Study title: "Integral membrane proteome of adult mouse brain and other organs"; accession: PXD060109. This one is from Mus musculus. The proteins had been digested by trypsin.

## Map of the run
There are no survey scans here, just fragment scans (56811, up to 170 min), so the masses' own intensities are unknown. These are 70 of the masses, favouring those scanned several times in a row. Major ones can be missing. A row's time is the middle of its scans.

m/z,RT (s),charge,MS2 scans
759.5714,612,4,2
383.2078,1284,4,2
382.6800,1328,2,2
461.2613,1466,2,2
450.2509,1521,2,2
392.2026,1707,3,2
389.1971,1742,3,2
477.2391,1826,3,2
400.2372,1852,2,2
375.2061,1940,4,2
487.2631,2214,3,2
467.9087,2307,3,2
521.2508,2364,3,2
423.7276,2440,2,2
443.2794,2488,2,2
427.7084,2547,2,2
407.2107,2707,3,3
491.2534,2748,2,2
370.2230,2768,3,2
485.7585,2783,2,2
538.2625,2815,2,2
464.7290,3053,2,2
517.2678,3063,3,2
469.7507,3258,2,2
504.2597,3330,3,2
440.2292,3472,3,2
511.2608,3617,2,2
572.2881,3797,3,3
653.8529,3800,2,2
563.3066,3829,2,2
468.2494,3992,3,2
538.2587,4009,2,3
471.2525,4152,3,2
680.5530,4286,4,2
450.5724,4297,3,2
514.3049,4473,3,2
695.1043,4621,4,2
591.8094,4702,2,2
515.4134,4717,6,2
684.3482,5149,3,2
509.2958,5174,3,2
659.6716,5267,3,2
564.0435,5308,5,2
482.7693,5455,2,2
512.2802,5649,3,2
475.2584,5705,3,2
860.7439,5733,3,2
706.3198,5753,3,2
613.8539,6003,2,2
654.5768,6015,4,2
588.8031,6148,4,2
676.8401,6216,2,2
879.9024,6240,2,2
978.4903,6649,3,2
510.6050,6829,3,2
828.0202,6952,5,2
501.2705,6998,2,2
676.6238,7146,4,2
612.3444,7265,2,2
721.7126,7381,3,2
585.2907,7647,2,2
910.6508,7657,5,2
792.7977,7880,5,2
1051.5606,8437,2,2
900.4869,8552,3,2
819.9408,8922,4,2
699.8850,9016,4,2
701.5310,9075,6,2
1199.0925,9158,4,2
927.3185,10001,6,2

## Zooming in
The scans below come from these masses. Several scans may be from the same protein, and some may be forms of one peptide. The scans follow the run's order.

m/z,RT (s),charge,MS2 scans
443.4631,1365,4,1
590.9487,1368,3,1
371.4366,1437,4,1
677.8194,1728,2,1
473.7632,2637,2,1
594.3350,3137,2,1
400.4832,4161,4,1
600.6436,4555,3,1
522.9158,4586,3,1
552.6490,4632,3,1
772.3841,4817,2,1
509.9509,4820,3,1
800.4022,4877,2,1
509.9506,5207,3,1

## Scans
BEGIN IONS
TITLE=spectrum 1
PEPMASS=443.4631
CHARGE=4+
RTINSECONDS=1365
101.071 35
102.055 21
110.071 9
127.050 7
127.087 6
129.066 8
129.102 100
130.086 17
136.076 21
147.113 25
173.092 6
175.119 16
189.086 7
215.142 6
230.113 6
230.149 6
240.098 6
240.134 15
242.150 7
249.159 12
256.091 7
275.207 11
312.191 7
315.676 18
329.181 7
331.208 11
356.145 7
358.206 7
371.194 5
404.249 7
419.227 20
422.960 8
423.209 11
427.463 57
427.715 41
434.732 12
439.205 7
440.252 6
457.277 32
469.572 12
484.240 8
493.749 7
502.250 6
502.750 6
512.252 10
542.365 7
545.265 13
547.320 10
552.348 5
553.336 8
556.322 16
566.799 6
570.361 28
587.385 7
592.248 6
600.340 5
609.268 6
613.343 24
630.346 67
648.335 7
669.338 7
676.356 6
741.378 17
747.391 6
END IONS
Interpretation: M[+15.9949]AEQYKEQAEKGNTK
Confidence: almost certain, 99%
Peak labels: 101.071: immonium Q, 102.055: immonium E, 129.102: y(1)-H2O, 130.086: y(1)-NH3, 136.076: immonium Y, 147.113: y(1), 173.092: y(3)-NH3++, 230.149: y(2)-H2O, 419.227: y(4), 427.463: precursor-CH4SO++++, 427.715: precursor-CH4SO++++ 13C, 439.205: precursor-NH3++++, 493.749: y(9)-H2O++, 502.750: y(9)++, 547.320: y(5), 566.799: y(10)++, 648.335: y(11)++, 676.356: y(6), 747.391: y(7)
Probably mixed in: KTQVLQPEEKK (3+, m/z 443.26): 275.207: y(2), 358.206: b(3), 404.249: y(3), 457.277: b(4), 570.361: b(5), 630.346: y(5)

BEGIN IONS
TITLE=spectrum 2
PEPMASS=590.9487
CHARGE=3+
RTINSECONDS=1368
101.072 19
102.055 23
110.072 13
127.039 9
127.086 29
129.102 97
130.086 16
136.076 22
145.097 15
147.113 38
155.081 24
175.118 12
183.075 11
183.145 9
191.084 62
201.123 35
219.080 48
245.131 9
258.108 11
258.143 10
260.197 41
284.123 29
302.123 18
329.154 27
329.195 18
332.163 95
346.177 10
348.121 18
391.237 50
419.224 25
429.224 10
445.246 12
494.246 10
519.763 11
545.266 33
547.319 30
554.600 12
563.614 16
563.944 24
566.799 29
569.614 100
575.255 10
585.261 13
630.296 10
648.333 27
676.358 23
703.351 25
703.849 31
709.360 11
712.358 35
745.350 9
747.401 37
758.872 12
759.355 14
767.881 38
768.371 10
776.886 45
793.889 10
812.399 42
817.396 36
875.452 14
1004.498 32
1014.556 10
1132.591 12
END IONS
The same neutral mass as scan 1, at another charge and at about the same time. The peaks in common include scan 1's y(1), y(4), y(5), y(6), y(7), y(10)++ and y(11)++.
Interpretation: M[+15.9949]AEQYKEQAEKGNTK
Confidence: almost certain, 99%
Peak labels: 101.072: immonium Q, 102.055: immonium E, 129.102: y(1)-H2O, 130.086: y(1)-NH3, 136.076: immonium Y, 147.113: y(1), 155.081: b(2)-CH4SO, 191.084: a(2), 219.080: b(2), 258.108: int. EQ, 258.143: int. KE, 284.123: b(3)-CH4SO, 348.121: b(3), 419.224: y(4), 429.224: y(8)-H2O++, 494.246: y(9)-NH3++, 547.319: y(5), 566.799: y(10)++, 569.614: precursor-CH4SO+++, 648.333: y(11)++, 676.358: y(6), 703.351: y(12)-H2O++, 703.849: y(12)-NH3++, 712.358: y(12)++, 747.401: y(7), 767.881: y(13)-H2O++, 768.371: y(13)-NH3++, 776.886: y(13)++, 812.399: y(14)++, 875.452: y(8), 1004.498: y(9), 1132.591: y(10)

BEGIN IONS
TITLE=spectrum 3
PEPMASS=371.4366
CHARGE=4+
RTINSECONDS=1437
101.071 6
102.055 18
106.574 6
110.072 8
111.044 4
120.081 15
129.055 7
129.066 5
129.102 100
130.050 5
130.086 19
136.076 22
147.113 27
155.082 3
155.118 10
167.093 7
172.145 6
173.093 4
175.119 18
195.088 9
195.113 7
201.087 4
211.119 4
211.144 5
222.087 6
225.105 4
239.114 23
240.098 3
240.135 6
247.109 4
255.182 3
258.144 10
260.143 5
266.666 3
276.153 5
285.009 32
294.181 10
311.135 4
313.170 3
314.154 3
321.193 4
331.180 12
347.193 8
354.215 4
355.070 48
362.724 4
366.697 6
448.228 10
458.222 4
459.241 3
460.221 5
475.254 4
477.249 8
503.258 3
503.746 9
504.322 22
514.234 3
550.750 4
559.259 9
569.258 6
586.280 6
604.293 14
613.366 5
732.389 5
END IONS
Interpretation: KMAEQYKEQAEK
Confidence: almost certain, 99%
Peak labels: 101.071: immonium Q, 102.055: immonium E, 129.102: y(1)-H2O, 130.086: y(1)-NH3, 136.076: immonium Y, 147.113: y(1), 258.144: y(2)-H2O, 260.143: b(2), 276.153: y(2), 313.170: b(3)-H2O, 314.154: b(3)-NH3, 331.180: b(3), 347.193: y(3), 366.697: y(6)++, 448.228: y(7)++, 458.222: y(4)-NH3, 460.221: b(4), 475.254: y(4), 503.258: y(8)-H2O++, 503.746: y(8)-NH3++, 586.280: y(5)-H2O, 604.293: y(5), 732.389: y(6)

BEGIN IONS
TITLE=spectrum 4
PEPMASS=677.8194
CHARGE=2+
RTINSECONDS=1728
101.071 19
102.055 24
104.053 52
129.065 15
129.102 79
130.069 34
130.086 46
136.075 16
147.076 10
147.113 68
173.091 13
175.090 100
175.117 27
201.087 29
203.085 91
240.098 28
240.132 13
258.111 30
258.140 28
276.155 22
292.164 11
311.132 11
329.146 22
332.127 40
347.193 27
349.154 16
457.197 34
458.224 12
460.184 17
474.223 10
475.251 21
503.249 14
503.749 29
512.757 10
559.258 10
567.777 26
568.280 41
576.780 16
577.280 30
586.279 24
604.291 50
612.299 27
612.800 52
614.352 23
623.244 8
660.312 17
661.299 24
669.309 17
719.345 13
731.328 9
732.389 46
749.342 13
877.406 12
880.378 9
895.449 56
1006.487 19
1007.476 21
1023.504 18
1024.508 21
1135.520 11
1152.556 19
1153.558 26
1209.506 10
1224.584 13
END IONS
Relative to scan 3, the neutral mass is about 128.09 Da lighter. Shared peaks include scan 3's y(1), y(2), y(3), y(4), y(5) and y(6). Moved by the same mass: that scan's b(3) to 203.085 (b(2) here), b(4) to 332.127 (b(3) here).
Interpretation: MAEQYKEQAEK
Confidence: almost certain, 99%
Peak labels: 101.071: immonium Q, 102.055: immonium E, 104.053: immonium M, 129.102: y(1)-H2O, 130.086: y(1)-NH3, 136.075: immonium Y, 147.113: y(1), 173.091: int. AE-CO, 175.090: a(2), 201.087: int. AE, 203.085: b(2), 276.155: y(2), 292.164: int. YK, 329.146: int. AEQ, 332.127: b(3), 347.193: y(3), 458.224: y(4)-NH3, 460.184: b(4), 475.251: y(4), 503.249: y(8)-H2O++, 503.749: y(8)-NH3++, 567.777: y(9)-H2O++, 576.780: y(9)++, 586.279: y(5)-H2O, 604.291: y(5), 612.299: y(10)++, 623.244: b(5), 669.309: precursor-NH3++, 732.389: y(6), 880.378: b(7), 895.449: y(7), 1006.487: y(8)-NH3, 1023.504: y(8), 1024.508: y(8) 13C, 1135.520: y(9)-NH3, 1152.556: y(9), 1153.558: y(9) 13C

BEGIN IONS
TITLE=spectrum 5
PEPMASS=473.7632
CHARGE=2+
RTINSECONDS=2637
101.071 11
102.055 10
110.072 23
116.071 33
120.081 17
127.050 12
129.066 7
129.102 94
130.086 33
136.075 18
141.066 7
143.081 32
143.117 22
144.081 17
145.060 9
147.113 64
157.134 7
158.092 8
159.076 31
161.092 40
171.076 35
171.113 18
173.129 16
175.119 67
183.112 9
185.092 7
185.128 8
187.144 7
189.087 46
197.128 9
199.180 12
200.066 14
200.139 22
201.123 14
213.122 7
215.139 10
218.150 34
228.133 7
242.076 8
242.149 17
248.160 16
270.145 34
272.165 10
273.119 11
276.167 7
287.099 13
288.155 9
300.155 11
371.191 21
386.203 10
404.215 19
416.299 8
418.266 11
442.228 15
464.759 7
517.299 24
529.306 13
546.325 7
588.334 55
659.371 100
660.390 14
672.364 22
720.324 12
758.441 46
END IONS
Interpretation: STVAALE[+57.0215]AK
Confidence: more likely than not, 75%
Peak labels: 129.102: y(1)-H2O, 130.086: y(1)-NH3, 143.081: int. AA, 143.117: int. VA-CO, 147.113: y(1), 157.134: int. AL-CO, 161.092: a(2), 171.076: b(2)-H2O, 171.113: int. VA, 185.128: int. AL, 189.087: b(2), 200.139: y(2)-H2O, 201.123: y(2)-NH3, 218.150: y(2), 242.149: int. VAA, 270.145: b(3)-H2O, 288.155: b(3), 300.155: int. LE[+57.0215], 371.191: int. ALE[+57.0215], 386.203: y(3)-H2O, 404.215: y(3), 442.228: int. AALE[+57.0215], 464.759: precursor-H2O++, 517.299: y(4), 588.334: y(5), 659.371: y(6), 758.441: y(7)

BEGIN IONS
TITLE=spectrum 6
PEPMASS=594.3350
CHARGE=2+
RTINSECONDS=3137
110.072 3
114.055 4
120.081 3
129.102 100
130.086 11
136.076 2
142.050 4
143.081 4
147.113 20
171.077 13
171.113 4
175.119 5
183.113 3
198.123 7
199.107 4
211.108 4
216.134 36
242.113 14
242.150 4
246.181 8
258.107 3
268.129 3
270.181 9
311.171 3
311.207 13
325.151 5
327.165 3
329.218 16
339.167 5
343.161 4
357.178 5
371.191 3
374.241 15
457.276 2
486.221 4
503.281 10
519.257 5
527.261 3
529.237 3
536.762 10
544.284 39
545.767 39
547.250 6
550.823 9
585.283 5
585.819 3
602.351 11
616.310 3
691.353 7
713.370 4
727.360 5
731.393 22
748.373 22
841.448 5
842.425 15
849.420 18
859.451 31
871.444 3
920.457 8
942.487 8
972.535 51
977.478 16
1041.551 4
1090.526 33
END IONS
Interpretation: SKLQEVEGAVK
Confidence: almost certain, 99%
Peak labels: 129.102: y(1)-H2O, 130.086: y(1)-NH3, 147.113: y(1), 171.113: int. AV, 198.123: b(2)-H2O, 199.107: b(2)-NH3, 216.134: b(2), 242.150: int. LQ, 246.181: y(2), 258.107: int. QE, 311.207: b(3)-H2O, 329.218: b(3), 339.167: int. QEV-H2O, 357.178: int. QEV, 371.191: int. LQE, 374.241: y(4), 457.276: b(4), 486.221: int. QEVE, 503.281: y(5), 550.823: y(10)++, 585.819: precursor-NH3++, 602.351: y(6), 731.393: y(7), 841.448: y(8)-H2O, 842.425: y(8)-NH3, 859.451: y(8), 871.444: b(8), 942.487: b(9), 972.535: y(9), 1041.551: b(10)

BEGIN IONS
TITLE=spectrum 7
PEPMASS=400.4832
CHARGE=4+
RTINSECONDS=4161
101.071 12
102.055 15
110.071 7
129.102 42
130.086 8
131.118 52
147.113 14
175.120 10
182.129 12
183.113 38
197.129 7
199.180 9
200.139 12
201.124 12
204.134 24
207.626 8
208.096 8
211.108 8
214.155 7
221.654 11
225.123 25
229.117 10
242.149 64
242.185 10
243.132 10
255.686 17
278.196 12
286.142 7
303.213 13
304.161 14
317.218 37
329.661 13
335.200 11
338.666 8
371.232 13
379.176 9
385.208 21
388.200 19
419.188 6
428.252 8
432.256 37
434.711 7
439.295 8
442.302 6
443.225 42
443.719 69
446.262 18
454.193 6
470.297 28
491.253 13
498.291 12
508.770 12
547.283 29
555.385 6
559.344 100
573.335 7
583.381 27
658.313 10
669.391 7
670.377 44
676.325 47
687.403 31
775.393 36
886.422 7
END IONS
Interpretation: LKEVLLQVEDERK
Confidence: almost certain, 99%
Peak labels: 101.071: immonium Q, 102.055: immonium E, 129.102: y(1)-H2O, 130.086: y(1)-NH3, 147.113: y(1), 207.626: y(3)-H2O++, 242.185: b(2), 303.213: y(2), 329.661: y(5)-H2O++, 338.666: y(5)++, 371.232: b(3), 388.200: y(6)++, 432.256: y(3), 442.302: a(4), 443.225: y(7)-H2O++, 443.719: y(7)-NH3++, 470.297: b(4), 508.770: y(8)++, 547.283: y(4), 555.385: a(5), 583.381: b(5), 658.313: y(5)-H2O, 676.325: y(5), 775.393: y(6), 886.422: y(7)-NH3

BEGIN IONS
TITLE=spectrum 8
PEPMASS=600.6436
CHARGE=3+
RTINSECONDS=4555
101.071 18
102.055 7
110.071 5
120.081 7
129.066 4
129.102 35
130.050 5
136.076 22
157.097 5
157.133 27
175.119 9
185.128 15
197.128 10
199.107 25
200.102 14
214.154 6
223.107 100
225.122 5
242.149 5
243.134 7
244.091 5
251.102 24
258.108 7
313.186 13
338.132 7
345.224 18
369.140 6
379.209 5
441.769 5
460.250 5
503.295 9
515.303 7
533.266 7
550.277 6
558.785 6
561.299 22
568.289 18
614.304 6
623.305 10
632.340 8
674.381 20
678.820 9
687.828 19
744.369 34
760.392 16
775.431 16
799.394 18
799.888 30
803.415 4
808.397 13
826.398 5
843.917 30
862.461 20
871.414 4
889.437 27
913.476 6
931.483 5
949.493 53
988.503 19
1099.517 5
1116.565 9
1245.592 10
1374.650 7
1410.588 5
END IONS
Interpretation: IAQLEEQVEQEAREK
Confidence: almost certain, 99%
Peak labels: 101.071: immonium Q, 102.055: immonium E, 129.102: y(1)-H2O, 157.133: a(2), 185.128: b(2), 313.186: b(3), 503.295: y(4), 550.277: y(9)-NH3++, 558.785: y(9)++, 614.304: y(10)-H2O++, 623.305: y(10)++, 632.340: y(5), 678.820: y(11)-H2O++, 687.828: y(11)++, 744.369: y(12)++, 760.392: y(6), 799.394: y(13)-H2O++, 799.888: y(13)-NH3++, 808.397: y(13)++, 843.917: y(14)++, 889.437: y(7), 988.503: y(8), 1116.565: y(9), 1374.650: y(11)
Probably mixed in: SYSSTLTDLGR (2+, m/z 600.30): 175.119: y(1), 251.102: b(2), 338.132: b(3), 345.224: y(3), 460.250: y(4), 561.299: y(5), 674.381: y(6), 775.431: y(7), 862.461: y(8), 949.493: y(9)

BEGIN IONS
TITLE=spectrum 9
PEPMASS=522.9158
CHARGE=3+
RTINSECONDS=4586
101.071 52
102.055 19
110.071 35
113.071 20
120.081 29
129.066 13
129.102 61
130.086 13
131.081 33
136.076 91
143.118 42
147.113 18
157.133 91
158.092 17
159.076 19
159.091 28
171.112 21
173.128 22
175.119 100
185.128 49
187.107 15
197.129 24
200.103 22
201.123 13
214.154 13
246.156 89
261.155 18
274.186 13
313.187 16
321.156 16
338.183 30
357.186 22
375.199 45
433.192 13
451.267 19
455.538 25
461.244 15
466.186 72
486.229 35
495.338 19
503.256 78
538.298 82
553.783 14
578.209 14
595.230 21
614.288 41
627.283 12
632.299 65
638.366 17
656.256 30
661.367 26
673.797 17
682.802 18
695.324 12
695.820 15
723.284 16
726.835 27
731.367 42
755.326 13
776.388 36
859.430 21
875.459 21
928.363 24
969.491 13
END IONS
Interpretation: IAQLEEQVEQEAR with an aluminium ion in place of three protons (+23.958 Da) (unlocalised)
Confidence: highly likely, 90%
Peak labels: 101.071: immonium Q, 102.055: immonium E, 157.133: a(2), 158.092: y(1)-NH3, 175.119: y(1), 185.128: b(2), 200.103: int. AQ, 246.156: y(2), 313.187: b(3), 357.186: y(3)-H2O, 375.199: y(3), 486.229: y(4)-NH3, 503.256: y(4), 614.288: y(5)-H2O, 632.299: y(5), 682.802: y(11)-H2O++, 731.367: y(6), 859.430: y(7)

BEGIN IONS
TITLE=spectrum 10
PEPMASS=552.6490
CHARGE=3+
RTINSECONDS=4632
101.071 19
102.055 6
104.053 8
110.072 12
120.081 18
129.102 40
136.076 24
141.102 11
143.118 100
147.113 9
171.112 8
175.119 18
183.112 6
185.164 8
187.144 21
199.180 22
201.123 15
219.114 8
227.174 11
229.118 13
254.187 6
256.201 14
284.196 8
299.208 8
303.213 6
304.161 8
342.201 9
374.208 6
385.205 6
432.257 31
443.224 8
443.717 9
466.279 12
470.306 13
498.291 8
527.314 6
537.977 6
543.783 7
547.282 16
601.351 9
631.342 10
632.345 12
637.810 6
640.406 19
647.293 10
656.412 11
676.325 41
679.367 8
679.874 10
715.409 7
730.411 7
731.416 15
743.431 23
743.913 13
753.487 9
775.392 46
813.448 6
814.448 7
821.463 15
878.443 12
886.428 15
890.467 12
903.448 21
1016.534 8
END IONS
Compared with scan 7, this peptide measures about 57.02 Da heavier. The peaks in common include scan 7's y(1), y(2), y(3), y(4), y(5) and y(6). Moved by the same mass: that scan's b(2) to 299.208, b(4) to 527.314, b(5) to 640.406.
Interpretation: [+57.0215]-LKEVLLQVEDERK
Confidence: more likely than not, 70%
Could also be: LK[+57.0215]EVLLQVEDERK, less likely, 15%
The doubt is over which residue is modified.
Peak labels, taking the likeliest candidate: 101.071: immonium Q, 102.055: immonium E, 129.102: y(1)-H2O, 141.102: b(2)-H2O++, 143.118: a(1), 147.113: y(1), 171.112: b(1), 199.180: int. LL-CO, 201.123: int. EV-CO, 227.174: int. LL, 229.118: int. EV, 299.208: b(2), 303.213: y(2), 342.201: int. EVL, 432.257: y(3), 443.224: y(7)-H2O++, 443.717: y(7)-NH3++, 527.314: b(4), 547.282: y(4), 640.406: b(5), 676.325: y(5), 679.367: y(11)++, 679.874: y(11)++ 13C, 753.487: b(6), 775.392: y(6), 886.428: y(7)-NH3, 903.448: y(7), 1016.534: y(8)

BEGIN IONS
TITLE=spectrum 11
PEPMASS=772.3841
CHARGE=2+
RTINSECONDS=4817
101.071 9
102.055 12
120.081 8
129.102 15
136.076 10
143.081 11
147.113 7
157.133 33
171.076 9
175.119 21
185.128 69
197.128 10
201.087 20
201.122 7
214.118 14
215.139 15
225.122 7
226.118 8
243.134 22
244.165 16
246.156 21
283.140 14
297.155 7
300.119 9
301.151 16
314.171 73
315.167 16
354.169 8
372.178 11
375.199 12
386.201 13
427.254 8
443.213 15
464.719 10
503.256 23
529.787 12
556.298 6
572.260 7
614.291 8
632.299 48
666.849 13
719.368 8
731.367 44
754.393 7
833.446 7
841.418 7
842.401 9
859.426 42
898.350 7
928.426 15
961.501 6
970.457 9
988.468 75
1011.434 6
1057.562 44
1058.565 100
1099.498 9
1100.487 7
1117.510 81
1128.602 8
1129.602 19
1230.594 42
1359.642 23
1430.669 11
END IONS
Relative to scan 9, this peptide measures about 22.97 Da lighter. Shared peaks include that scan's b(2), y(1), y(2), y(3), y(4), y(5), y(6) and y(7).
Interpretation: IAQ[+0.9840]LEEQVEQEAR
Confidence: almost certain, 99%
Peak labels: 101.071: immonium Q, 102.055: immonium E, 157.133: a(2), 175.119: y(1), 185.128: b(2), 201.087: int. AQ[+0.9840], 215.139: int. Q[+0.9840]L-CO, 243.134: int. Q[+0.9840]L, 246.156: y(2), 314.171: b(3), 372.178: int. Q[+0.9840]LE, 375.199: y(3), 427.254: b(4), 443.213: int. AQ[+0.9840]LE, 503.256: y(4), 556.298: b(5), 614.291: y(5)-H2O, 632.299: y(5), 731.367: y(6), 841.418: y(7)-H2O, 842.401: y(7)-NH3, 859.426: y(7), 970.457: y(8)-H2O, 988.468: y(8), 1099.498: y(9)-H2O, 1100.487: y(9)-NH3, 1117.510: y(9), 1230.594: y(10), 1359.642: y(11), 1430.669: y(12)

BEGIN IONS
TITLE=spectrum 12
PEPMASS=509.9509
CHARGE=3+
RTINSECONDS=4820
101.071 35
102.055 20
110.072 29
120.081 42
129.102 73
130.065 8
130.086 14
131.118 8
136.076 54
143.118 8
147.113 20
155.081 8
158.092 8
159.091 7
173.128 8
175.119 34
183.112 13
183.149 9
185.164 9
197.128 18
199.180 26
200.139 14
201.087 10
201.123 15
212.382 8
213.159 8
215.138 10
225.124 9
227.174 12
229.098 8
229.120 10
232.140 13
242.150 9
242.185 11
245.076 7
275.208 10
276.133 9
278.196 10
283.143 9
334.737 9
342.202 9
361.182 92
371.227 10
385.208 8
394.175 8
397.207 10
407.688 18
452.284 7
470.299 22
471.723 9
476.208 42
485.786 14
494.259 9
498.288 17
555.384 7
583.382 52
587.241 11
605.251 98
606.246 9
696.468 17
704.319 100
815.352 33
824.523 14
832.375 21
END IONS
Relative to scan 7, the neutral mass is about 71.07 Da lighter. Recurring here: scan 7's b(2), b(3), b(4) and b(5). Moved by the same mass: scan 7's y(3) to 361.182 (y(2) here), y(4) to 476.208 (y(3) here), y(5) to 605.251 (y(4) here), y(6) to 704.319 (y(5) here).
Interpretation: LKEVLLQVEDE[+57.0215]R
Confidence: more likely than not, 75%
Peak labels: 101.071: immonium Q, 102.055: immonium E, 158.092: y(1)-NH3, 175.119: y(1), 185.164: int. VL-CO, 199.180: int. LL-CO, 201.123: int. EV-CO, 213.159: int. VL, 227.174: int. LL, 229.120: int. EV, 242.150: int. LQ, 242.185: b(2), 245.076: int. ED, 342.202: int. EVL, 361.182: y(2), 371.227: b(3), 407.688: y(6)-H2O++, 452.284: b(4)-H2O, 470.299: b(4), 476.208: y(3), 555.384: a(5), 583.382: b(5), 587.241: y(4)-H2O, 605.251: y(4), 696.468: b(6), 704.319: y(5), 815.352: y(6)-NH3, 824.523: b(7), 832.375: y(6)

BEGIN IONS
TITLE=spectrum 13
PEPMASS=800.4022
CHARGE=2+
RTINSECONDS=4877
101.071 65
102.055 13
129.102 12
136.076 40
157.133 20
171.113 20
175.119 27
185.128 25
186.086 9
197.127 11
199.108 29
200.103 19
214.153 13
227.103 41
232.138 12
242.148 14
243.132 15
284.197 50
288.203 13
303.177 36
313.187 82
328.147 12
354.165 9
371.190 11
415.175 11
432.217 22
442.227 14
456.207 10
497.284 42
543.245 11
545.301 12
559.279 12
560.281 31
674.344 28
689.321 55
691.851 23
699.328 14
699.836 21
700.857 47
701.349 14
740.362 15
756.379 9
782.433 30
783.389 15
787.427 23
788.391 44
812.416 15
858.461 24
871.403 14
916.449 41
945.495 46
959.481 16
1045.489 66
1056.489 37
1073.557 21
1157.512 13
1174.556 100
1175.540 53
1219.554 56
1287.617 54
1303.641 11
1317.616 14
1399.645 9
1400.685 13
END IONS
Interpretation: IAQLEEQVEQE[+57.0215]AR
Confidence: about even, 45%
Peak labels: 101.071: immonium Q, 102.055: immonium E, 157.133: a(2), 175.119: y(1), 185.128: b(2), 313.187: b(3), 371.190: int. QLE, 432.217: y(3), 442.227: int. AQLE, 543.245: int. VEQE[+57.0215], 560.281: y(4), 689.321: y(5), 788.391: y(6), 812.416: b(7), 916.449: y(7), 1045.489: y(8), 1157.512: y(9)-NH3, 1287.617: y(10)

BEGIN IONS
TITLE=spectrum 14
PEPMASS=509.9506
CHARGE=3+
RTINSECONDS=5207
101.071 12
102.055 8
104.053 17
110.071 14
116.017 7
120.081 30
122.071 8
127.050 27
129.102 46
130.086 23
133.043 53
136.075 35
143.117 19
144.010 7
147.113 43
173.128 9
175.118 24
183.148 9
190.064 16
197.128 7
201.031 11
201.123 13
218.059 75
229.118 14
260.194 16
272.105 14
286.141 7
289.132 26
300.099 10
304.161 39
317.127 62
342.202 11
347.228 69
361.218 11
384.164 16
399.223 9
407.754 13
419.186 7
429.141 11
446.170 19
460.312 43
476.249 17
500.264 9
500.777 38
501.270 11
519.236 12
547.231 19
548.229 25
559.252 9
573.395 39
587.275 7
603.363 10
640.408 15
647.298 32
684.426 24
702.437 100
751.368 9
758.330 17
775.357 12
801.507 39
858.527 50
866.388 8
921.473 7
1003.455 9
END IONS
Interpretation: [+57.0215]-LKEVLLQVEDER
Confidence: less likely, 20%
Could also be: LK[+57.0215]EVLLQVEDER, less likely, 10%; LKE[+57.0215]VLLQVEDER, less likely, 10%
The doubt is over which residue is modified.
Peak labels, taking the likeliest candidate: 101.071: immonium Q, 102.055: immonium E, 143.117: a(1), 175.118: y(1), 304.161: y(2), 419.186: y(3), 501.270: y(8)++, 548.229: y(4), 640.408: b(5), 647.298: y(5), 758.330: y(6)-NH3, 775.357: y(6)

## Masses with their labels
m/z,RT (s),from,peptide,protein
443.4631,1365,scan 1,M[+15.9949]AEQYKEQAEKGNTK,Myh11
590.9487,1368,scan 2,M[+15.9949]AEQYKEQAEKGNTK,Myh11
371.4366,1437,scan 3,KMAEQYKEQAEK,Myh11
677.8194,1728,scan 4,MAEQYKEQAEK,Myh11
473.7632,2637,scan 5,STVAALE[+57.0215]AK (uncertain),"Myh11, if the peptide is right"
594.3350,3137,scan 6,SKLQEVEGAVK,Myh11
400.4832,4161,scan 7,LKEVLLQVEDERK,Myh11
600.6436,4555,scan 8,IAQLEEQVEQEAREK,Myh11
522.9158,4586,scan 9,IAQLEEQVEQEAR with an aluminium ion in place of three protons (+23.958 Da); the site is not settled,Myh11
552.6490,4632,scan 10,[+57.0215]-LKEVLLQVEDERK (site uncertain),Myh11
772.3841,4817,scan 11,IAQ[+0.9840]LEEQVEQEAR,Myh11
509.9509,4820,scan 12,LKEVLLQVEDE[+57.0215]R (uncertain),"Myh11, if the peptide is right"
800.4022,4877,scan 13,IAQLEEQVEQE[+57.0215]AR (only a guess),"Myh11, if the peptide is right"
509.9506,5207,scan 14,[+57.0215]-LKEVLLQVEDER (only a guess),"Myh11, if the peptide is right"

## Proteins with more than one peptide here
- Scans 1, 2, 3, 4, 6, 7, 8, 9, 10 and 11: 7 peptides of Myosin-11 (Myh11, O08638). These scans cover residues 1799-1809, 1823-1837 and 1851-1878 of its 1972 residues. Scans 5, 12, 13 and 14 may belong here too.